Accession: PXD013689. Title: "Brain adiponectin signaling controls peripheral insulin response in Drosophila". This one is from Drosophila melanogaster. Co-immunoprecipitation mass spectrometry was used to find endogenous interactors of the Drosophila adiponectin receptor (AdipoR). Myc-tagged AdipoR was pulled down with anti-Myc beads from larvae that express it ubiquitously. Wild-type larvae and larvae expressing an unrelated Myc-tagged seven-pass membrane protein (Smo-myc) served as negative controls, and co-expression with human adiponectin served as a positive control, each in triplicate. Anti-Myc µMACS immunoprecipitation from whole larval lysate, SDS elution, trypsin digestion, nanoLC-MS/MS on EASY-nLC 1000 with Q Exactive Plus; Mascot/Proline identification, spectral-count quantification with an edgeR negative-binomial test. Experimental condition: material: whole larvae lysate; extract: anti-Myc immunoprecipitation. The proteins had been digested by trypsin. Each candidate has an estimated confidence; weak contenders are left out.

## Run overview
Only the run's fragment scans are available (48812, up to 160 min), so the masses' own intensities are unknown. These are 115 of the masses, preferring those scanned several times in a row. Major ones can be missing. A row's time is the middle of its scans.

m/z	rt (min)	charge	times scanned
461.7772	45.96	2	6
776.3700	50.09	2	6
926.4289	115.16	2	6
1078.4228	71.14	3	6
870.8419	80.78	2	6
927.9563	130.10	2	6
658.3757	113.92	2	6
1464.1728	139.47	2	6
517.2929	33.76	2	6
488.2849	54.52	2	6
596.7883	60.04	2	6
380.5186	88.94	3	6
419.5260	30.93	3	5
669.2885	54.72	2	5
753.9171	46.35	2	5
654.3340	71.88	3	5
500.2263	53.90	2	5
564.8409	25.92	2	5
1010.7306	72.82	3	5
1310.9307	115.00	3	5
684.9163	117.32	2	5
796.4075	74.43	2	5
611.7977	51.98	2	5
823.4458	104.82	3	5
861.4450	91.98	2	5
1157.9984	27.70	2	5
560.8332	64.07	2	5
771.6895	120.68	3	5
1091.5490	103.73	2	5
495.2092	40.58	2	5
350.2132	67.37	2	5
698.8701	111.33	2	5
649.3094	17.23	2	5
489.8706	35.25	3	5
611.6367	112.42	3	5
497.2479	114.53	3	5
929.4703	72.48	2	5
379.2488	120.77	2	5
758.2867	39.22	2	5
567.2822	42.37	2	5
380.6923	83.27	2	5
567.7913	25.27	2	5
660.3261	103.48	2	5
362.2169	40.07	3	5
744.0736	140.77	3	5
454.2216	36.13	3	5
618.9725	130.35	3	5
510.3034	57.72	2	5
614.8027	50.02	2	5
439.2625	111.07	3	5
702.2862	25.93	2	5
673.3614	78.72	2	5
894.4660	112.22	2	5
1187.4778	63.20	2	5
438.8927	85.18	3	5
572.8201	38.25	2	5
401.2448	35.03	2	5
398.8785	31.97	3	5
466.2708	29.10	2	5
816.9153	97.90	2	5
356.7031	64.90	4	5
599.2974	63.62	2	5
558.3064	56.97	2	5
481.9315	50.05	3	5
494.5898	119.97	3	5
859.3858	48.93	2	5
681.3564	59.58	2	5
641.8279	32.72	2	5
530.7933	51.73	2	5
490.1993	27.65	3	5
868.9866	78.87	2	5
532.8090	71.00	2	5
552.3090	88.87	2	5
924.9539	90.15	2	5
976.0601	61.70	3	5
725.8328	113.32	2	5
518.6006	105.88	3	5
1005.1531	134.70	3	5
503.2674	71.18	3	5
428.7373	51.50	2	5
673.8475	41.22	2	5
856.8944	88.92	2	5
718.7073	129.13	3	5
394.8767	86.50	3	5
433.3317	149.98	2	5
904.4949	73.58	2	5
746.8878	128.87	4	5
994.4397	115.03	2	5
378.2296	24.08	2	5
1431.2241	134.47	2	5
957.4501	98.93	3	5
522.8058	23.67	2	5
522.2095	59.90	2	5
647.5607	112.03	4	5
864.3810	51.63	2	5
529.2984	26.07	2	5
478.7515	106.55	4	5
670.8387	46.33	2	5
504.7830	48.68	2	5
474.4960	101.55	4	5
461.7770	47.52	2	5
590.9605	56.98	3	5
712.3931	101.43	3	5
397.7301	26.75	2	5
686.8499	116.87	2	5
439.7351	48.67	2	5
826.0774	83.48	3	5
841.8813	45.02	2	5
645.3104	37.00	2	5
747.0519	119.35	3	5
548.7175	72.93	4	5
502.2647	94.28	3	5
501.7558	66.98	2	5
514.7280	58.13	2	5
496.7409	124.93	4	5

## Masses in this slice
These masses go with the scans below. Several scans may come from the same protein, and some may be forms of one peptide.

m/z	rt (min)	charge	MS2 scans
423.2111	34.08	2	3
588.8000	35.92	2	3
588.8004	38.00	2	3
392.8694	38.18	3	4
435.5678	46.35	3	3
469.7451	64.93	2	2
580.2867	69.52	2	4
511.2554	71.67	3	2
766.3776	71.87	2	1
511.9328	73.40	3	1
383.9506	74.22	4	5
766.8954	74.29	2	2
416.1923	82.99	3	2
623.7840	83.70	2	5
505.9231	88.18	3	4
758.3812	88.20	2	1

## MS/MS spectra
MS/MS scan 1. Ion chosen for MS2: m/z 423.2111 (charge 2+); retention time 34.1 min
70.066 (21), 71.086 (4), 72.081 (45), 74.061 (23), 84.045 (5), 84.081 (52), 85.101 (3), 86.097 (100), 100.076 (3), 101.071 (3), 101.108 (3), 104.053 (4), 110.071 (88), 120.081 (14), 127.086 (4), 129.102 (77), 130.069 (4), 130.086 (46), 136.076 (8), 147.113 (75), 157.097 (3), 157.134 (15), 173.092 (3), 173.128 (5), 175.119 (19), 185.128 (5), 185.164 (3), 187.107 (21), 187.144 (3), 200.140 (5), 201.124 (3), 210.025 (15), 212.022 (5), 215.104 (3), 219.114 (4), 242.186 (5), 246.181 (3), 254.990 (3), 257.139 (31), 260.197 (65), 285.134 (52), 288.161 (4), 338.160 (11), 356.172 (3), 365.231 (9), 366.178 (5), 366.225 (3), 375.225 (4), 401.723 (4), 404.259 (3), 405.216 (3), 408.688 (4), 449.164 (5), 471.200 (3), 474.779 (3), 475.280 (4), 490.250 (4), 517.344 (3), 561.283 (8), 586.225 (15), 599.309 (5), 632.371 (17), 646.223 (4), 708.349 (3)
Explained peaks: 84.081 immonium K-NH3, 86.097 immonium L/I, 101.108 immonium K, 110.071 immonium H, 120.081 immonium F, 129.102 y1-H2O, 130.086 y1-NH3, 147.113 y1, 219.114 FA internal, 242.186 y2-H2O, 257.139 a2, 260.197 y2, 285.134 b2, 338.160 b3-H2O, 356.172 b3, 375.225 y3, 449.164 FAN[Deamidated]D internal, 471.200 b4, 490.250 y4, 561.283 y5, 586.225 b5, 708.349 y6
First choice: HFAN[Deamidated]DIK - confident, 99%
Protein: Protein smoothened (smo, P91682)

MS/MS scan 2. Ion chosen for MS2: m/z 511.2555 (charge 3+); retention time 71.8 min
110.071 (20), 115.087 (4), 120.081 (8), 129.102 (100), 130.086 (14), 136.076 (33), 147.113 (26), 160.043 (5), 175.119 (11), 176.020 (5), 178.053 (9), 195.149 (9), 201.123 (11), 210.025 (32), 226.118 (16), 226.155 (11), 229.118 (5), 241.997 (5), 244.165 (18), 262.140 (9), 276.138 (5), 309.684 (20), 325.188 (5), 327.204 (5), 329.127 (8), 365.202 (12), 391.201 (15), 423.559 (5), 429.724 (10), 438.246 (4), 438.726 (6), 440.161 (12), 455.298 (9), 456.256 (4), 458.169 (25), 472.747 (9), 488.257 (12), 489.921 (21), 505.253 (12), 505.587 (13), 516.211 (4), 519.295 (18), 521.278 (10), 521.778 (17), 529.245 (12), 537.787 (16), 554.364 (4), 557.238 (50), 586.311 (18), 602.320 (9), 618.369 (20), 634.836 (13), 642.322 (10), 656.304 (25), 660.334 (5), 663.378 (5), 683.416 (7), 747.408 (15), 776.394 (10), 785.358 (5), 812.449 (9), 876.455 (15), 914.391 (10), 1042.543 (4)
Explained peaks: 129.102 y1-H2O, 130.086 y1-NH3, 147.113 y1, 201.123 EV-CO internal, 226.155 y2-H2O, 229.118 EV internal, 244.165 y2, 276.138 KM[Oxidation] internal, 309.684 y5++, 327.204 y3-CH4SO, 329.127 b3, 365.202 y6-H2O++, 391.201 y3, 429.724 y7-H2O++, 438.726 y7++, 440.161 b4-H2O, 455.298 y4-CH4SO, 458.169 b4, 488.257 y8++, 489.921 p-CH4SO+++, 505.253 p-H2O+++, 505.587 p-NH3+++, 519.295 y4, 529.245 a5, 537.787 y9++, 554.364 y5-CH4SO, 557.238 b5, 602.320 y10++, 618.369 y5, 656.304 b6, 747.408 y6, 785.358 b7, 812.449 y7-CH4SO, 876.455 y7, 914.391 b8
First choice: C[Pyro-carbamidomethyl]GKEVVEEVKM[Oxidation]PK - likely, 70%
Protein: Protein smoothened (smo, P91682), if the peptide is right

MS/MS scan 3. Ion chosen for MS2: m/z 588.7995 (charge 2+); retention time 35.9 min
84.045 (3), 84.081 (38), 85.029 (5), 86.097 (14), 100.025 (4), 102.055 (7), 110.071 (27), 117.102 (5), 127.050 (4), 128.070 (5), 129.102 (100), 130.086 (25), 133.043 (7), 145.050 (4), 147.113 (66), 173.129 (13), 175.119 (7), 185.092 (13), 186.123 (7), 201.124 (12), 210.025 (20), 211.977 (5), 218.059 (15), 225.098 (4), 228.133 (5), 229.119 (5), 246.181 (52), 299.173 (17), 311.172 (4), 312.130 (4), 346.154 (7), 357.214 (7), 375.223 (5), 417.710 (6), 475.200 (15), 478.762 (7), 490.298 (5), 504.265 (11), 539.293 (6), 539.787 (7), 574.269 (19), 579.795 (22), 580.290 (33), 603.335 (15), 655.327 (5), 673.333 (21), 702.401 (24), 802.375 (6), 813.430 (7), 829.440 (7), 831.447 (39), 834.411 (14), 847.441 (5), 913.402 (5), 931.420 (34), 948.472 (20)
Explained peaks: 84.045 immonium E-H2O, 84.081 immonium K-NH3, 102.055 immonium E, 129.102 y1-H2O, 130.086 y1-NH3, 133.043 a1, 147.113 y1, 186.123 GK internal, 201.124 EV-CO internal, 218.059 b2, 229.119 EV internal, 246.181 y2, 346.154 b3, 357.214 y3-H2O, 375.223 y3, 475.200 b4, 504.265 y4, 574.269 b5, 579.795 p-H2O++, 580.290 p-NH3++, 603.335 y5, 655.327 b6-H2O, 673.333 b6, 702.401 y6, 802.375 b7, 813.430 y7-H2O, 831.447 y7, 913.402 b8-H2O, 931.420 b8
First choice: C[Carbamidomethyl]GKEVVEEVK - confident, 99%
Protein: Protein smoothened (smo, P91682)

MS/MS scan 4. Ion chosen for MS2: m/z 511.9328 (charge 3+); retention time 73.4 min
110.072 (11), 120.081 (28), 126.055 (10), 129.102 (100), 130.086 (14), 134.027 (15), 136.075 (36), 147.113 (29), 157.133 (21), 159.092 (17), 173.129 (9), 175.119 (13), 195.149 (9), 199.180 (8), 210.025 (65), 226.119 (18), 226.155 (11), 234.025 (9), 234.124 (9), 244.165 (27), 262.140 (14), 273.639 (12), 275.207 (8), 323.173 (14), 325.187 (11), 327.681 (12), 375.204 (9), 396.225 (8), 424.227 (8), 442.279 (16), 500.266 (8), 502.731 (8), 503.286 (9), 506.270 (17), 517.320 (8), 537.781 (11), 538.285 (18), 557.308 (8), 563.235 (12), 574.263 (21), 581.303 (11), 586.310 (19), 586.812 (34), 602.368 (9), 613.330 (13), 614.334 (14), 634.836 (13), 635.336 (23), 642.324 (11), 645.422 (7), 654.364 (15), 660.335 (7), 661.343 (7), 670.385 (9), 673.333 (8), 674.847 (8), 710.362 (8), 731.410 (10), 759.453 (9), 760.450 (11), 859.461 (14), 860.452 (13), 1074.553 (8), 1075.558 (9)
Explained peaks: 129.102 y1-H2O, 130.086 y1-NH3, 147.113 y1, 226.155 y2-H2O, 244.165 y2, 375.204 y3, 574.263 b5, 602.368 y5, 673.333 b6, 731.410 y6, 860.452 y7
First choice: C[Carbamidomethyl]GKEVVEEVKMPK via the M+1 peak - probable, 90%
Protein: Protein smoothened (smo, P91682)

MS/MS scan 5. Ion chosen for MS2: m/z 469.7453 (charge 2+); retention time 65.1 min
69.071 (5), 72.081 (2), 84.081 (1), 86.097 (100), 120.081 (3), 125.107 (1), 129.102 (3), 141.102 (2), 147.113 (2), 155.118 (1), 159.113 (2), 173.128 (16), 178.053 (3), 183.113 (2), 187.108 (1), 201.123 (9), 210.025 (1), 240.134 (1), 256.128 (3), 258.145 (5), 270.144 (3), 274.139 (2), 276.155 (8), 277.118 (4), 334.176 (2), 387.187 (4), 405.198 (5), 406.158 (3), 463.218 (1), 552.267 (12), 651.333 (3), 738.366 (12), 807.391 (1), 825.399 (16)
Explained peaks: 72.081 immonium V, 84.081 immonium K-NH3, 86.097 immonium L/I, 120.081 immonium F, 129.102 y1-H2O, 147.113 y1, 159.113 SV-CO internal, 173.128 a2, 183.113 b2-H2O, 187.108 SV internal, 201.123 b2, 256.128 SSV-H2O internal, 258.145 y2-H2O, 270.144 b3-H2O, 274.139 SSV internal, 276.155 y2, 277.118 FE internal, 334.176 SVF internal, 387.187 y3-H2O, 405.198 y3, 406.158 FEE internal, 463.218 SVFE internal, 552.267 y4, 651.333 y5, 738.366 y6, 807.391 y7-H2O, 825.399 y7
First choice: ISSVFEEK - confident, 99%
Protein: Protein smoothened (smo, P91682)

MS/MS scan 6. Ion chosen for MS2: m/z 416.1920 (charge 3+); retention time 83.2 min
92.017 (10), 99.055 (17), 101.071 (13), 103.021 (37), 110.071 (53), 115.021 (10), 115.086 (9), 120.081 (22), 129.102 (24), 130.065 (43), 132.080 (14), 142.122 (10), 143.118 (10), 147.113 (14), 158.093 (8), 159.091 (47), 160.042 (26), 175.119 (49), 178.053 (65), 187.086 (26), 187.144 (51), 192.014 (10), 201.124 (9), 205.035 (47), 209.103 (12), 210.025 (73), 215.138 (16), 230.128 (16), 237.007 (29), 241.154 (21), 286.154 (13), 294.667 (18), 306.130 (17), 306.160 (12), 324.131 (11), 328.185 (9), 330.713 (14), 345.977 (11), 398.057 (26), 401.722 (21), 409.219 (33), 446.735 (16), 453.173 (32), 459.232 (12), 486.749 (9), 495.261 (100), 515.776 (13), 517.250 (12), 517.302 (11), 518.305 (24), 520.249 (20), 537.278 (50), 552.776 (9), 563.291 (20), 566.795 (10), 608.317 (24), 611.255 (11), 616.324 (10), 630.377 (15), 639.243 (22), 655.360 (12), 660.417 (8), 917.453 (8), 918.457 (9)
Explained peaks: 101.071 immonium Q, 110.071 immonium H, 120.081 immonium F, 158.093 y1-NH3, 159.091 immonium W, 175.119 y1, 209.103 b2, 324.131 b3, 409.219 y3, 453.173 b4, 520.249 y4-NH3, 537.278 y4, 608.317 y5
First choice: HADEWAQSFR - confident, 99%
Protein: Protein smoothened (smo, P91682)

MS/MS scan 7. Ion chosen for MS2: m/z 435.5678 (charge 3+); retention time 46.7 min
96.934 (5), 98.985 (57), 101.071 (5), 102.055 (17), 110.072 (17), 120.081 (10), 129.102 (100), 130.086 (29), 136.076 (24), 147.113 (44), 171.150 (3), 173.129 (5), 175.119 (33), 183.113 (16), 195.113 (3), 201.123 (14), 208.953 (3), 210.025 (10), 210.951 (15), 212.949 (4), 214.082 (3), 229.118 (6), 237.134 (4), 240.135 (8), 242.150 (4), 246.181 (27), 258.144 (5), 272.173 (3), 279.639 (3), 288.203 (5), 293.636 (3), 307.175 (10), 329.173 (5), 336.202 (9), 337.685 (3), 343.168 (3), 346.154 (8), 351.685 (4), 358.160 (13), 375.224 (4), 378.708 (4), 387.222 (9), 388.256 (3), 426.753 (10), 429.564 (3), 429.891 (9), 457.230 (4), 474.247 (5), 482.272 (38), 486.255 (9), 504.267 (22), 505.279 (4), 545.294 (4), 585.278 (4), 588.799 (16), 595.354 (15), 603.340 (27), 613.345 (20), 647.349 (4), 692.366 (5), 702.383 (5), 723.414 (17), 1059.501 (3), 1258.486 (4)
Relative to scan 3, the neutral mass is about 128.10 Da heavier. The peaks in common include that scan's y1, y2, y3, y4 and y5. Moved by the same mass: that scan's b2 to 346.154 (b3 here), b3 to 474.247 (b4 here).
Explained peaks: 102.055 immonium E, 129.102 y1-H2O, 130.086 y1-NH3, 147.113 y1, 229.118 b4-NH3++, 246.181 y2, 293.636 b5-NH3++, 343.168 b6-NH3++, 346.154 b3, 351.685 b6++, 358.160 VEE internal, 375.224 y3, 429.564 p-H2O+++, 429.891 p-NH3+++, 457.230 EVVE internal, 474.247 b4, 486.255 y4-H2O, 504.267 y4, 585.278 b5-H2O, 588.799 y10++, 603.340 y5
First choice: KC[Carbamidomethyl]GKEVVEEVK - confident, 99%
Protein: Protein smoothened (smo, P91682)

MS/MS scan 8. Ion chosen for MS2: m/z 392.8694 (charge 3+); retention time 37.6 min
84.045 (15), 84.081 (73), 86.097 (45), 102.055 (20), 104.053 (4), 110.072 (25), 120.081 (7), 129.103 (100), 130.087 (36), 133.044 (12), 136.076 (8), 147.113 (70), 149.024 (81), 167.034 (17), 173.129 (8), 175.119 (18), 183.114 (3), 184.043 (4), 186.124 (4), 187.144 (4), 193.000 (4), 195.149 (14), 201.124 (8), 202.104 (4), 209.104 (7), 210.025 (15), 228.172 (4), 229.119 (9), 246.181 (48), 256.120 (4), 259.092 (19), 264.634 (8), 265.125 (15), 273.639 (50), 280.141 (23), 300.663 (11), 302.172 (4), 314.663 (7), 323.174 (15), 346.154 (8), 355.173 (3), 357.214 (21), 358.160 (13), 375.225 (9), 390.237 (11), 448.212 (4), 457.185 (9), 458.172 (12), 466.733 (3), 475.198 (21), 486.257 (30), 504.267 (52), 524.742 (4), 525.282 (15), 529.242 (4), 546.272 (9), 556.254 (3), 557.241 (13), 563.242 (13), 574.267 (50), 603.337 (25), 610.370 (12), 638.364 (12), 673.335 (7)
Same neutral mass as scan 3, at another charge, but 2 min later. The peaks in common include that scan's b4, b5, b6, y1, y2, y3, y4 and y5.
Explained peaks: 84.045 immonium E-H2O, 84.081 immonium K-NH3, 102.055 immonium E, 129.103 y1-H2O, 130.087 y1-NH3, 133.044 a1, 147.113 y1, 228.172 y2-H2O, 246.181 y2, 302.172 y5++, 346.154 b3, 357.214 y3-H2O, 358.160 VEE internal, 375.225 y3, 457.185 b4-H2O, 458.172 b4-NH3, 475.198 b4, 486.257 y4-H2O, 504.267 y4, 546.272 a5, 556.254 b5-H2O, 557.241 b5-NH3, 574.267 b5, 603.337 y5, 673.335 b6
First choice: C[Carbamidomethyl]GKEVVEEVK - confident, 99%
Protein: Protein smoothened (smo, P91682)

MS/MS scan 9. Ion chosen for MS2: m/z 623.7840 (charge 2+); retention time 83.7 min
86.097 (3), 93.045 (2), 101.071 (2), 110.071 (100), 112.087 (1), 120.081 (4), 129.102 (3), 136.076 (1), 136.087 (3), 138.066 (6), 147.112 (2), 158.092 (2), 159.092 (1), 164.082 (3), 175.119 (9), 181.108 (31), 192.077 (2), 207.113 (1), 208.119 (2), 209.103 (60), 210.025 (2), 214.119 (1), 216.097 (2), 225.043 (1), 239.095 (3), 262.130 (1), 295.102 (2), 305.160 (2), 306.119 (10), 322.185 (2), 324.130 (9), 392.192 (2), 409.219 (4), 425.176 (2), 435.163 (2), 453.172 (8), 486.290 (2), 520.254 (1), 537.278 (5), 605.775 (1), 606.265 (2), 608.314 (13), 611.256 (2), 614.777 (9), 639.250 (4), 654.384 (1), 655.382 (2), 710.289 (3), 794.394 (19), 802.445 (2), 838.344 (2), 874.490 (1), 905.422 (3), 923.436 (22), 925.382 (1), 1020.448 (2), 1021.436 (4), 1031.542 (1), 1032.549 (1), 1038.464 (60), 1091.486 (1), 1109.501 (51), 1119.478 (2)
Same neutral mass as scan 6, in a different charge state. Shared peaks include scan 6's b2, b3, b4, y1, y3, y4 and y5.
Explained peaks: 101.071 immonium Q, 110.071 immonium H, 112.087 immonium R-NH3, 120.081 immonium F, 158.092 y1-NH3, 159.092 immonium W, 175.119 y1, 181.108 a2, 209.103 b2, 216.097 QS internal, 305.160 y2-NH3, 306.119 b3-H2O, 322.185 y2, 324.130 b3, 392.192 y3-NH3, 409.219 y3, 425.176 a4, 435.163 b4-H2O, 453.172 b4, 520.254 y4-NH3, 537.278 y4, 608.314 y5, 611.256 a5, 614.777 p-H2O++, 639.250 b5, 710.289 b6, 794.394 y6, 838.344 b7, 905.422 y7-H2O, 923.436 y7, 925.382 b8, 1020.448 y8-H2O, 1021.436 y8-NH3, 1038.464 y8, 1091.486 y9-H2O, 1109.501 y9
First choice: HADEWAQSFR - confident, 99%
Protein: Protein smoothened (smo, P91682)

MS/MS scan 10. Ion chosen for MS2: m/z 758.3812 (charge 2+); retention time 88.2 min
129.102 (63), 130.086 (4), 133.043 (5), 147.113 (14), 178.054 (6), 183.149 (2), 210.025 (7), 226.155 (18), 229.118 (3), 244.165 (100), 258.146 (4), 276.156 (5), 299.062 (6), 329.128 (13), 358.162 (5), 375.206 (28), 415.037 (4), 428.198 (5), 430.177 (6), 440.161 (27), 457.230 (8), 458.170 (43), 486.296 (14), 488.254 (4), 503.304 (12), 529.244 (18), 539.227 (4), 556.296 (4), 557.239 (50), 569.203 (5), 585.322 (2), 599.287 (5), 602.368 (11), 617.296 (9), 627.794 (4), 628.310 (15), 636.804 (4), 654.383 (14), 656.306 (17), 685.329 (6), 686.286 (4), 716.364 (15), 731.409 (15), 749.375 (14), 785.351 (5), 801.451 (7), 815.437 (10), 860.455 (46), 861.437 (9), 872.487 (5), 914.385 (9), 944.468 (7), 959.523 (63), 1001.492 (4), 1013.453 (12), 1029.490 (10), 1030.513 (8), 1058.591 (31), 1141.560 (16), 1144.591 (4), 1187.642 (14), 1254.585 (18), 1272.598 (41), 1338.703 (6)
Explained peaks: 129.102 y1-H2O, 130.086 y1-NH3, 147.113 y1, 226.155 y2-H2O, 229.118 EV internal, 244.165 y2, 258.146 KE internal, 329.128 b3, 358.162 VEE internal, 375.206 y3, 430.177 a4, 440.161 b4-H2O, 457.230 EVVE internal, 458.170 b4, 488.254 EVKM internal, 503.304 y4, 529.244 a5, 539.227 b5-H2O, 557.239 b5, 585.322 y10-H2O++, 602.368 y5, 627.794 b11-H2O++, 628.310 a6, 636.804 b11++, 656.306 b6, 685.329 b12++, 731.409 y6, 749.375 p-H2O++, 785.351 b7, 860.455 y7, 914.385 b8, 959.523 y8, 1013.453 b9, 1058.591 y9, 1141.560 b10, 1187.642 y10, 1254.585 b11-H2O, 1272.598 b11
First choice: C[Pyro-carbamidomethyl]GKEVVEEVKMPK - likely, 70%
Protein: Protein smoothened (smo, P91682), if the peptide is right

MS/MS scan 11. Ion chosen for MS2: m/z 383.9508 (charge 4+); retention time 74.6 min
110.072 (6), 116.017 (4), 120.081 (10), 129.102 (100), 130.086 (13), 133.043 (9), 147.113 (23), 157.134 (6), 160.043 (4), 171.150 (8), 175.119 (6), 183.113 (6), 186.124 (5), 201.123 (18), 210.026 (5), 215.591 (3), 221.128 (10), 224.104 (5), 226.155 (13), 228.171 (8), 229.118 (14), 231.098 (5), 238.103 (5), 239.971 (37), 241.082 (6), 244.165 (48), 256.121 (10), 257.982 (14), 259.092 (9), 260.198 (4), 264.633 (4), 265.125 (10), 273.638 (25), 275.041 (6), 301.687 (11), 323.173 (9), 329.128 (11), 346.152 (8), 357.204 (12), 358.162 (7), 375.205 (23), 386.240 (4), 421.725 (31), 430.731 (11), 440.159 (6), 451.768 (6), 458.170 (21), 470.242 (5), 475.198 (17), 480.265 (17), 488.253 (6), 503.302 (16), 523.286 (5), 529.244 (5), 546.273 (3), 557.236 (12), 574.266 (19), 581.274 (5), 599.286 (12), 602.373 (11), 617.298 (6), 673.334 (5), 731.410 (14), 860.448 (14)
Compared with scan 8, the neutral mass is about 356.19 Da heavier. The peaks in common include scan 8's b3, b4, b5, b6 and y1. Moved by the same mass, divided by the ion's charge: that scan's y2 to 602.373 (y5 here), y3 to 731.410 (y6 here), y4 to 860.448 (y7 here), y5++ to 480.265 (y8++ here).
Explained peaks: 129.102 y1-H2O, 130.086 y1-NH3, 133.043 a1, 147.113 y1, 186.124 GK internal, 201.123 EV-CO internal, 226.155 y2-H2O, 228.171 VK internal, 229.118 EV internal, 231.098 EE-CO internal, 238.103 b4++, 241.082 EE-H2O internal, 244.165 y2, 259.092 EE internal, 301.687 y5++, 329.128 b3-NH3, 346.152 b3, 357.204 y6-H2O++, 358.162 VEE internal, 375.205 y3, 421.725 y7-H2O++, 430.731 y7++, 458.170 b4-NH3, 475.198 b4, 480.265 y8++, 488.253 EVKM internal, 503.302 y4, 546.273 a5, 557.236 b5-NH3, 574.266 b5, 602.373 y5, 673.334 b6, 731.410 y6, 860.448 y7
First choice: C[Carbamidomethyl]GKEVVEEVKMPK - confident, 99%
Protein: Protein smoothened (smo, P91682)

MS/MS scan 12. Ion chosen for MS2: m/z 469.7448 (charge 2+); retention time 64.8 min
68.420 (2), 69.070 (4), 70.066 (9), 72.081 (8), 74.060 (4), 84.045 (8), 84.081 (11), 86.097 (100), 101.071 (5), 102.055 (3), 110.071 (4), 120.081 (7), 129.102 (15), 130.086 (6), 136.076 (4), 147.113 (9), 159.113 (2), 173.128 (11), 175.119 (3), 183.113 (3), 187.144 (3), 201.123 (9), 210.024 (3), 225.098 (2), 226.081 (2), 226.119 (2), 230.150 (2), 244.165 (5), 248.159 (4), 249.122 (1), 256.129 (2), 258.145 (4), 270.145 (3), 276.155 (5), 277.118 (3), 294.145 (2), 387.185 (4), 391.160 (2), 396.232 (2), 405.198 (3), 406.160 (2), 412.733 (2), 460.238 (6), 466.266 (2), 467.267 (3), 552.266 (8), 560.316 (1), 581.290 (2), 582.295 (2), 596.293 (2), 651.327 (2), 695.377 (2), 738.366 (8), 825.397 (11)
The same precursor as scan 5 and at about the same time. The peaks in common include scan 5's b2, y1, y2, y3, y4, y6 and y7.
Explained peaks: 72.081 immonium V, 84.045 immonium E-H2O, 84.081 immonium K-NH3, 86.097 immonium L/I, 102.055 immonium E, 120.081 immonium F, 129.102 y1-H2O, 130.086 y1-NH3, 147.113 y1, 173.128 a2, 183.113 b2-H2O, 201.123 b2, 249.122 FE-CO internal, 258.145 y2-H2O, 270.145 b3-H2O, 276.155 y2, 277.118 FE internal, 387.185 y3-H2O, 405.198 y3, 406.160 FEE internal, 552.266 y4, 738.366 y6, 825.397 y7
First choice: ISSVFEEK - confident, 99%
Protein: Protein smoothened (smo, P91682)

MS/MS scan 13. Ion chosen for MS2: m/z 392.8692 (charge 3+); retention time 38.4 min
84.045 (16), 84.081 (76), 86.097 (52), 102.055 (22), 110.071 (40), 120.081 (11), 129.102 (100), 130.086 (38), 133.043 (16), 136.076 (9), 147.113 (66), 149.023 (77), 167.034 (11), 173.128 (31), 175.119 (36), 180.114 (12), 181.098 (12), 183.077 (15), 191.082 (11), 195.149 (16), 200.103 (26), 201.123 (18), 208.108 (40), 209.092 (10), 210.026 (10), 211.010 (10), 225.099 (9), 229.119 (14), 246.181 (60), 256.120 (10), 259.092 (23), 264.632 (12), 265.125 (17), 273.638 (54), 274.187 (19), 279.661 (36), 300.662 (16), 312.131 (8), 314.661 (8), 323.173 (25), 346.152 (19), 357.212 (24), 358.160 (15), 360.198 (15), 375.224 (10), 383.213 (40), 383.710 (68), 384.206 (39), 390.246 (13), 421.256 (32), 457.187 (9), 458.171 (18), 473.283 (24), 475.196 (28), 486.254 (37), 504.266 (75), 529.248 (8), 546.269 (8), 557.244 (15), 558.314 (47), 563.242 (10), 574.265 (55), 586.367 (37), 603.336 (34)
The same precursor as scan 8. Shared peaks include scan 8's b3, b4, b5, y1, y2, y3, y4 and y5.
Explained peaks: 84.045 immonium E-H2O, 84.081 immonium K-NH3, 102.055 immonium E, 129.102 y1-H2O, 130.086 y1-NH3, 133.043 a1, 147.113 y1, 246.181 y2, 346.152 b3, 357.212 y3-H2O, 358.160 VEE internal, 375.224 y3, 457.187 b4-H2O, 458.171 b4-NH3, 475.196 b4, 486.254 y4-H2O, 504.266 y4, 546.269 a5, 574.265 b5, 603.336 y5
First choice: C[Carbamidomethyl]GKEVVEEVK - confident, 99%
Protein: Protein smoothened (smo, P91682)

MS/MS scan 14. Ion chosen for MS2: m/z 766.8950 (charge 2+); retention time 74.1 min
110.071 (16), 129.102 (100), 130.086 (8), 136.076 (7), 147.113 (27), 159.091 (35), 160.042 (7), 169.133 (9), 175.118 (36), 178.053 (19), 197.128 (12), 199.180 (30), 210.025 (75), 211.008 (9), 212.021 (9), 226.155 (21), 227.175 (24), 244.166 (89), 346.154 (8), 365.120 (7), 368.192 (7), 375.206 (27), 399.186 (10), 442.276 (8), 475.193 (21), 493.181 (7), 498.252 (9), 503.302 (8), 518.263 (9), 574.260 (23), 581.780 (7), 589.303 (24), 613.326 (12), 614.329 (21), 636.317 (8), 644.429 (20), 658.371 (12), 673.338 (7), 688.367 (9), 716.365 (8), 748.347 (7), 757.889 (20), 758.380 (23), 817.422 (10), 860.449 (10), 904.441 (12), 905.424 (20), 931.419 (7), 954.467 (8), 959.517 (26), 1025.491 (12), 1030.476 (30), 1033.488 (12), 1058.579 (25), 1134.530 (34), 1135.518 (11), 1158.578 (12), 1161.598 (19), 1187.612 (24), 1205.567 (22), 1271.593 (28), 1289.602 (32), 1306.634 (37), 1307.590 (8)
Same neutral mass as scan 11, at another charge and at about the same time. Shared peaks include scan 11's b4, b5, b6, y1, y2, y3, y4 and y7.
Explained peaks: 129.102 y1-H2O, 130.086 y1-NH3, 147.113 y1, 226.155 y2-H2O, 244.166 y2, 346.154 b3, 375.206 y3, 475.193 b4, 503.302 y4, 574.260 b5, 636.317 b11-H2O++, 658.371 y11++, 673.338 b6, 757.889 p-H2O++, 758.380 p-NH3++, 860.449 y7, 931.419 b8, 959.517 y8, 1030.476 b9, 1058.579 y9, 1158.578 b10, 1187.612 y10, 1271.593 b11-H2O, 1289.602 b11
First choice: C[Carbamidomethyl]GKEVVEEVKMPK - confident, 99%
Protein: Protein smoothened (smo, P91682)

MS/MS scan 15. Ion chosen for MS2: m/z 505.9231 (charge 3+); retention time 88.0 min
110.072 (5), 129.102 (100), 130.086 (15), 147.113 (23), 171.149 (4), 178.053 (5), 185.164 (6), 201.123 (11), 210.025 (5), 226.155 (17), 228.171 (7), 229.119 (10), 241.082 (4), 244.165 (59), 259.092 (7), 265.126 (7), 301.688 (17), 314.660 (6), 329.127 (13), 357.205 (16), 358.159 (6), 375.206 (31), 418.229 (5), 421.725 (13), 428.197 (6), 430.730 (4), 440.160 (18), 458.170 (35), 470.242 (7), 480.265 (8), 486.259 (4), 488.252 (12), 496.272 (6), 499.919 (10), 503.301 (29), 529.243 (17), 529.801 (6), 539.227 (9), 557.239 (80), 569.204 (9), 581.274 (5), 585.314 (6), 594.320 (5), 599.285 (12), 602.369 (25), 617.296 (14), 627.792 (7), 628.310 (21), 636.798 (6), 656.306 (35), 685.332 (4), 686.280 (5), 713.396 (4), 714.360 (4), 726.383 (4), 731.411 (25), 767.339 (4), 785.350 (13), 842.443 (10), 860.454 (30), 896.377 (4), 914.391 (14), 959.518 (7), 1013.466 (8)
Compared with scan 11, the neutral mass is about 17.03 Da lighter. Shared peaks include that scan's y3, y4, y5, y5++, y6, y7, y7++ and y8++. Shifted by that mass: that scan's b3 to 329.127, b4 to 458.170, b5 to 557.239, b6 to 656.306.
Explained peaks: 129.102 y1-H2O, 130.086 y1-NH3, 147.113 y1, 201.123 EV-CO internal, 226.155 y2-H2O, 228.171 VK internal, 229.119 EV internal, 241.082 EE-H2O internal, 244.165 y2, 259.092 EE internal, 301.688 y5++, 329.127 b3, 357.205 y6-H2O++, 358.159 VEE internal, 375.206 y3, 421.725 y7-H2O++, 430.730 y7++, 440.160 b4-H2O, 458.170 b4, 480.265 y8++, 486.259 EEVK internal, 488.252 EVKM internal, 499.919 p-H2O+++, 503.301 y4, 529.243 a5, 529.801 y9++, 539.227 b5-H2O, 557.239 b5, 585.314 y10-H2O++, 594.320 y10++, 602.369 y5, 627.792 b11-H2O++, 628.310 a6, 636.798 b11++, 656.306 b6, 685.332 b12++, 713.396 y6-H2O, 731.411 y6, 767.339 b7-H2O, 785.350 b7, 842.443 y7-H2O, 860.454 y7, 896.377 b8-H2O, 914.391 b8, 959.518 y8, 1013.466 b9
First choice: C[Pyro-carbamidomethyl]GKEVVEEVKMPK - likely, 70%
Protein: Protein smoothened (smo, P91682), if the peptide is right

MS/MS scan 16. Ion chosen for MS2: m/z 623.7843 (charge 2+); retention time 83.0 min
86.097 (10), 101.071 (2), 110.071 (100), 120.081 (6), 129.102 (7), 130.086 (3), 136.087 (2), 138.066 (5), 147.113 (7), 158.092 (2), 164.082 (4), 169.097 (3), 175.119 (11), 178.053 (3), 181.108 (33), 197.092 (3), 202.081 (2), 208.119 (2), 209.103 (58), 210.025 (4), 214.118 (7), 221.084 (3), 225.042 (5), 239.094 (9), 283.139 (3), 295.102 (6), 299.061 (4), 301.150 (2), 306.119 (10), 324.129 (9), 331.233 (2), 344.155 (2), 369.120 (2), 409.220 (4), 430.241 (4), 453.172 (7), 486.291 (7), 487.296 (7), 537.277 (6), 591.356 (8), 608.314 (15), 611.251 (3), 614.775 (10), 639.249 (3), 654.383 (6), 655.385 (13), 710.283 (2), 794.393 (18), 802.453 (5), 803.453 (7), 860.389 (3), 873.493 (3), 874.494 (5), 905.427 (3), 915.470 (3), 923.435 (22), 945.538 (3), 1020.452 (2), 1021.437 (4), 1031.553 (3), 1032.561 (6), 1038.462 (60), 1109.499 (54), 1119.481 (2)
The same neutral mass as scan 6, in a different charge state and at about the same time. Shared peaks include that scan's b2, b3, b4, y1, y3, y4 and y5.
Explained peaks: 101.071 immonium Q, 110.071 immonium H, 120.081 immonium F, 158.092 y1-NH3, 175.119 y1, 181.108 a2, 209.103 b2, 306.119 b3-H2O, 324.129 b3, 409.220 y3, 453.172 b4, 537.277 y4, 608.314 y5, 614.775 p-H2O++, 639.249 b5, 710.283 b6, 794.393 y6, 905.427 y7-H2O, 923.435 y7, 1020.452 y8-H2O, 1021.437 y8-NH3, 1038.462 y8, 1109.499 y9
First choice: HADEWAQSFR - confident, 99%
Protein: Protein smoothened (smo, P91682)

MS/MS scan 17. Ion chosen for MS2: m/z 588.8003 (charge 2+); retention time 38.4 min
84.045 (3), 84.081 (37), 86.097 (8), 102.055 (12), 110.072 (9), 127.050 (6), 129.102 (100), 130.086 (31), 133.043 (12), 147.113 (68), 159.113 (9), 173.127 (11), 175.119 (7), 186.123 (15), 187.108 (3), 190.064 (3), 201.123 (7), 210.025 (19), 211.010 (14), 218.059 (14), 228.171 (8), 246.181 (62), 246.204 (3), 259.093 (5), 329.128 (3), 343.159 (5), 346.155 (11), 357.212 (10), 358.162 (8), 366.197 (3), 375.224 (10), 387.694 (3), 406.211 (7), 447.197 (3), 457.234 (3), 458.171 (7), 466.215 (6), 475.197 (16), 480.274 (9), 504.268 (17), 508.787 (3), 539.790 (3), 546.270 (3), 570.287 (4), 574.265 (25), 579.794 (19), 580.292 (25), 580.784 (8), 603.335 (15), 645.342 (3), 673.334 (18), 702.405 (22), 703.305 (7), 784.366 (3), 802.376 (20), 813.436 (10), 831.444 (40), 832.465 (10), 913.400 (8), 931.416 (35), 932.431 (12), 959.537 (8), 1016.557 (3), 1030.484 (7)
Same neutral mass as scan 13, at another charge and at about the same time. Shared peaks include that scan's b3, b4, b5, y1, y2, y3, y4 and y5.
Explained peaks: 84.045 immonium E-H2O, 84.081 immonium K-NH3, 102.055 immonium E, 129.102 y1-H2O, 130.086 y1-NH3, 133.043 a1, 147.113 y1, 186.123 GK internal, 190.064 a2, 218.059 b2, 228.171 y2-H2O, 246.181 y2, 259.093 EE internal, 329.128 b3-NH3, 346.155 b3, 357.212 y3-H2O, 358.162 VEE internal, 375.224 y3, 458.171 b4-NH3, 466.215 b8++, 475.197 b4, 480.274 y8++, 504.268 y4, 508.787 y9++, 546.270 a5, 574.265 b5, 579.794 p-H2O++, 580.292 p-NH3++, 603.335 y5, 645.342 a6, 673.334 b6, 702.405 y6, 784.366 b7-H2O, 802.376 b7, 813.436 y7-H2O, 831.444 y7, 913.400 b8-H2O, 931.416 b8, 959.537 y8, 1016.557 y9, 1030.484 b9
First choice: C[Carbamidomethyl]GKEVVEEVK - confident, 99%
Protein: Protein smoothened (smo, P91682)

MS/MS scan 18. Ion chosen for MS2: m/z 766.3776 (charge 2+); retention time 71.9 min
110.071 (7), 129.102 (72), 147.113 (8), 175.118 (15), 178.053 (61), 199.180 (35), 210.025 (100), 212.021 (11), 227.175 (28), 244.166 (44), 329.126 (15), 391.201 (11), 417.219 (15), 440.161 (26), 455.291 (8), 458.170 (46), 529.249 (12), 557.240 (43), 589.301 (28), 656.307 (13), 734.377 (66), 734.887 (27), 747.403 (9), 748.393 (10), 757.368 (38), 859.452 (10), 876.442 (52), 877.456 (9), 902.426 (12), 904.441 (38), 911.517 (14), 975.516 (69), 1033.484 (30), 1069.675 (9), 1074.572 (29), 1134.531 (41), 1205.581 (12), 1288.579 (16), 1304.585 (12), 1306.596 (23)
Compared with scan 14, the neutral mass is about 1.03 Da lighter. Shared peaks include scan 14's y1 and y2. Shifted by that mass: that scan's b11 to 1288.579.
Explained peaks: 129.102 y1-H2O, 147.113 y1, 244.166 y2, 329.126 b3, 391.201 y3, 440.161 b4-H2O, 458.170 b4, 557.240 b5, 656.307 b6, 734.377 p-CH4SO++, 747.403 y6, 757.368 p-H2O++, 876.442 y7, 911.517 y8-CH4SO, 975.516 y8, 1074.572 y9, 1288.579 b11
First choice: C[Pyro-carbamidomethyl]GKEVVEEVKM[Oxidation]PK - likely, 70%
Protein: Protein smoothened (smo, P91682), if the peptide is right

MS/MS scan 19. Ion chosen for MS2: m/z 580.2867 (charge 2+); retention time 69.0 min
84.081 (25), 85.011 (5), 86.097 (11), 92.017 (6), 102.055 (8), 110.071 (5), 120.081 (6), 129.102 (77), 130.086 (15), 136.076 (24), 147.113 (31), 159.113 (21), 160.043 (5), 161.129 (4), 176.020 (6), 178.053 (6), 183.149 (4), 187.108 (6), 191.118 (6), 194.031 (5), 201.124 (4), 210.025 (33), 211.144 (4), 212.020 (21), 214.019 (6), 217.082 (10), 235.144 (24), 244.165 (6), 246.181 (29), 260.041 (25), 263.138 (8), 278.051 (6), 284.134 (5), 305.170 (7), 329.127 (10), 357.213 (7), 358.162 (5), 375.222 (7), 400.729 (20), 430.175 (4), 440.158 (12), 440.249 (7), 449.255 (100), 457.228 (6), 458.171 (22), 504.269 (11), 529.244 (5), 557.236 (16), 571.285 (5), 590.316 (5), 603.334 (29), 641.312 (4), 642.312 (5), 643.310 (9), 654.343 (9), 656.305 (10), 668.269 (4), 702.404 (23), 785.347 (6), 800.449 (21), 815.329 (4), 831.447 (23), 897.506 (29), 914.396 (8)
Compared with scan 3, this peptide measures about 17.03 Da lighter. Recurring here: scan 3's y1, y2, y3, y4, y5, y6 and y7. Shifted by that mass: scan 3's b3 to 329.127, b4 to 458.171, b5 to 557.236, b6 to 656.305, b7 to 785.347.
Explained peaks: 84.081 immonium K-NH3, 102.055 immonium E, 129.102 y1-H2O, 130.086 y1-NH3, 147.113 y1, 246.181 y2, 329.127 b3, 357.213 y3-H2O, 358.162 VEE internal, 375.222 y3, 430.175 a4, 440.158 b4-H2O, 457.228 EVVE internal, 458.171 b4, 504.269 y4, 529.244 a5, 557.236 b5, 571.285 p-H2O++, 603.334 y5, 656.305 b6, 702.404 y6, 785.347 b7, 831.447 y7, 914.396 b8
First choice: C[Pyro-carbamidomethyl]GKEVVEEVK - likely, 70%
Protein: Protein smoothened (smo, P91682), if the peptide is right

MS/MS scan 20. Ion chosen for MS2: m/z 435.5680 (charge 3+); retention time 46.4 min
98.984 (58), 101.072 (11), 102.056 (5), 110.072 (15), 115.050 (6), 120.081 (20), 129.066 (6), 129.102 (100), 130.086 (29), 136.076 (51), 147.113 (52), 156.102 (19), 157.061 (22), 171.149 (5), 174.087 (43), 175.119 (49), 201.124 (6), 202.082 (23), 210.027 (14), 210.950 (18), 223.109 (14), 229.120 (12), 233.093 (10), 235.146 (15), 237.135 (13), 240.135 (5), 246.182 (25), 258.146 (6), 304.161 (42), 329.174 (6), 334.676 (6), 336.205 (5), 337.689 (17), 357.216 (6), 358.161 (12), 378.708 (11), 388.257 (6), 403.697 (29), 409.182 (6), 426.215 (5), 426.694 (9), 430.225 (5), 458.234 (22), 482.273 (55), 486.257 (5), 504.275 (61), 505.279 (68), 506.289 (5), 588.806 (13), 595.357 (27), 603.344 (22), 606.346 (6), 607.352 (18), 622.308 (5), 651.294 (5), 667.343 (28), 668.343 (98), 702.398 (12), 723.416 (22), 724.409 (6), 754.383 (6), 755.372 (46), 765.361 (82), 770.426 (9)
Same precursor as scan 7 and at about the same time. Shared peaks include scan 7's y1, y2, y4, y5 and y10++.
Explained peaks: 102.056 immonium E, 129.102 y1-H2O, 130.086 y1-NH3, 147.113 y1, 229.120 b4-NH3++, 246.182 y2, 357.216 y3-H2O, 486.257 y4-H2O, 504.275 y4, 588.806 y10++, 603.344 y5, 702.398 y6
First choice: KC[Carbamidomethyl]GKEVVEEVK - confident, 99%
Protein: Protein smoothened (smo, P91682)

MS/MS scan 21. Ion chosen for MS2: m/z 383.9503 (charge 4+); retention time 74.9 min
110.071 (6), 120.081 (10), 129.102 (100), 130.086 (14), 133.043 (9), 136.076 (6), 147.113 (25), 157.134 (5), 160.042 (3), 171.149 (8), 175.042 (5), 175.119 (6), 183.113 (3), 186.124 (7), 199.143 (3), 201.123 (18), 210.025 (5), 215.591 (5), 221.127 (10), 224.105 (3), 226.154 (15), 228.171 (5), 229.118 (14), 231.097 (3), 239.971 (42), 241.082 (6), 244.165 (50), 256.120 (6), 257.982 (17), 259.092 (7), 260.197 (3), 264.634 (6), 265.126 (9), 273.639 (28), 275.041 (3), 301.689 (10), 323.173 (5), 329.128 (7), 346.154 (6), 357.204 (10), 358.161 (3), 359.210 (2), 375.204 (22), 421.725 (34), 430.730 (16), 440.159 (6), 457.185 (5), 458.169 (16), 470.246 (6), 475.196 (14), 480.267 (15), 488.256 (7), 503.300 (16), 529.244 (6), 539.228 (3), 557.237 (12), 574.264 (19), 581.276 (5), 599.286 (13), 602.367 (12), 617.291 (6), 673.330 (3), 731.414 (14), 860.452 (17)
The same precursor as scan 11 and at about the same time. Recurring here: scan 11's y3, y4, y5, y5++, y6, y7, y7++ and y8++.
Explained peaks: 129.102 y1-H2O, 130.086 y1-NH3, 133.043 a1, 147.113 y1, 171.149 VV-CO internal, 186.124 GK internal, 199.143 VV internal, 201.123 EV-CO internal, 226.154 y2-H2O, 228.171 VK internal, 229.118 EV internal, 231.097 EE-CO internal, 241.082 EE-H2O internal, 244.165 y2, 259.092 EE internal, 301.689 y5++, 329.128 b3-NH3, 346.154 b3, 357.204 y6-H2O++, 358.161 VEE internal, 359.210 VKM internal, 375.204 y3, 421.725 y7-H2O++, 430.730 y7++, 457.185 b4-H2O, 458.169 b4-NH3, 475.196 b4, 480.267 y8++, 488.256 EVKM internal, 503.300 y4, 557.237 b5-NH3, 574.264 b5, 602.367 y5, 673.330 b6, 731.414 y6, 860.452 y7
First choice: C[Carbamidomethyl]GKEVVEEVKMPK - confident, 99%
Protein: Protein smoothened (smo, P91682)

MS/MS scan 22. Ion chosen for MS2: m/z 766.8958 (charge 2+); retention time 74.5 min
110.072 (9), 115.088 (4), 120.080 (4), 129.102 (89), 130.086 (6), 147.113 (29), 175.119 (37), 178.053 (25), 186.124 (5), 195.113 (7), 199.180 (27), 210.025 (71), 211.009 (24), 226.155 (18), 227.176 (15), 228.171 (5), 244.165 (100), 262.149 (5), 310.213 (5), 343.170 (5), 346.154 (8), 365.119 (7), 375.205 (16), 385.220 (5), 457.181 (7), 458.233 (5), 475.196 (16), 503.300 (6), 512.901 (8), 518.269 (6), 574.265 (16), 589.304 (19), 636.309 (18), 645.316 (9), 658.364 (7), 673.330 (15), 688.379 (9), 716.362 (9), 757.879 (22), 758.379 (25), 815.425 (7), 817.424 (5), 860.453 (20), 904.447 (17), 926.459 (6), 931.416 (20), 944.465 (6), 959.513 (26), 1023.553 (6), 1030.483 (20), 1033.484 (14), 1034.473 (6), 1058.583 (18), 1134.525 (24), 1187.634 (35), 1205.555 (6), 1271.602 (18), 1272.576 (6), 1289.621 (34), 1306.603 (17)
Same precursor as scan 14 and at about the same time. Shared peaks include that scan's y2, y3, y4, y7, y8, y9, y10 and y11++.
Explained peaks: 129.102 y1-H2O, 130.086 y1-NH3, 147.113 y1, 186.124 GK internal, 226.155 y2-H2O, 228.171 VK internal, 244.165 y2, 346.154 b3, 375.205 y3, 457.181 b4-H2O, 475.196 b4, 503.300 y4, 574.265 b5, 636.309 b11-H2O++, 645.316 b11++, 658.364 y11++, 673.330 b6, 758.379 p-NH3++, 860.453 y7, 931.416 b8, 959.513 y8, 1030.483 b9, 1058.583 y9, 1187.634 y10, 1271.602 b11-H2O, 1289.621 b11
First choice: C[Carbamidomethyl]GKEVVEEVKMPK - confident, 99%
Protein: Protein smoothened (smo, P91682)

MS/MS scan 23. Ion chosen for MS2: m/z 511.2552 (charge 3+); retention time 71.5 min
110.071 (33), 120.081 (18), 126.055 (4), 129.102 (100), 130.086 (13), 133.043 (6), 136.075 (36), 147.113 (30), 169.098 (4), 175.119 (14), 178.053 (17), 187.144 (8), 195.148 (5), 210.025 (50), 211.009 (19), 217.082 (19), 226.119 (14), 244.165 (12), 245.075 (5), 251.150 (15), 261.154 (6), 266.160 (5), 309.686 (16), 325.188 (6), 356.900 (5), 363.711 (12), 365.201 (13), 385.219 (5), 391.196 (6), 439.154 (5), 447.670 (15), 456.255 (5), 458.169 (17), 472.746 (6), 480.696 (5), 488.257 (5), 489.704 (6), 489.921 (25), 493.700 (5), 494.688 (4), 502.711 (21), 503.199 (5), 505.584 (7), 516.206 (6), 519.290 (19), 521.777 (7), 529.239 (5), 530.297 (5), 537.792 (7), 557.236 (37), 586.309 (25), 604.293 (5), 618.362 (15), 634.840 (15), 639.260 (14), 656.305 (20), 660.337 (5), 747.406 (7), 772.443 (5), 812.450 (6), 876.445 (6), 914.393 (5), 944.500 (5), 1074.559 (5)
Explained peaks: 129.102 y1-H2O, 130.086 y1-NH3, 147.113 y1, 244.165 y2, 309.686 y5++, 365.201 y6-H2O++, 391.196 y3, 458.169 b4, 488.257 y8++, 489.921 p-CH4SO+++, 505.584 p-NH3+++, 519.290 y4, 529.239 a5, 537.792 y9++, 557.236 b5, 618.362 y5, 656.305 b6, 747.406 y6, 812.450 y7-CH4SO, 876.445 y7, 914.393 b8
First choice: C[Pyro-carbamidomethyl]GKEVVEEVKM[Oxidation]PK - likely, 70%
Protein: Protein smoothened (smo, P91682), if the peptide is right

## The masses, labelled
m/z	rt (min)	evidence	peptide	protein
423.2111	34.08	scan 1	HFAN[Deamidated]DIK	smo
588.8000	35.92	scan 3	C[Carbamidomethyl]GKEVVEEVK	smo
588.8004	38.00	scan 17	C[Carbamidomethyl]GKEVVEEVK	smo
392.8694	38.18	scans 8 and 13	C[Carbamidomethyl]GKEVVEEVK	smo
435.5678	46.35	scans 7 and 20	KC[Carbamidomethyl]GKEVVEEVK	smo
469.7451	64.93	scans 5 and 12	ISSVFEEK	smo
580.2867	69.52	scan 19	C[Pyro-carbamidomethyl]GKEVVEEVK (uncertain)	smo, if the peptide is right
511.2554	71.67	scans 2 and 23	C[Pyro-carbamidomethyl]GKEVVEEVKM[Oxidation]PK (uncertain)	smo, if the peptide is right
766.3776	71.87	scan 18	C[Pyro-carbamidomethyl]GKEVVEEVKM[Oxidation]PK (uncertain)	smo, if the peptide is right
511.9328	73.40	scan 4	C[Carbamidomethyl]GKEVVEEVKMPK via the M+1 peak	smo
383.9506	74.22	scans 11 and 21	C[Carbamidomethyl]GKEVVEEVKMPK	smo
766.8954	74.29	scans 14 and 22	C[Carbamidomethyl]GKEVVEEVKMPK	smo
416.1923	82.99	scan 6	HADEWAQSFR	smo
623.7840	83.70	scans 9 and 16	HADEWAQSFR	smo
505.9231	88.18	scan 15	C[Pyro-carbamidomethyl]GKEVVEEVKMPK (uncertain)	smo, if the peptide is right
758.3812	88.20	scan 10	C[Pyro-carbamidomethyl]GKEVVEEVKMPK (uncertain)	smo, if the peptide is right

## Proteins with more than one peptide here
- Scans 1, 3, 4, 5, 6, 7, 8, 9, 11, 12, 13, 14, 16, 17, 20, 21 and 22: 6 peptides of Protein smoothened (smo, P91682). These scans cover residues 454-460, 499-508, 515-522 and 570-583 of its 1036 residues. Scans 2, 10, 15, 18, 19 and 23 may belong here too.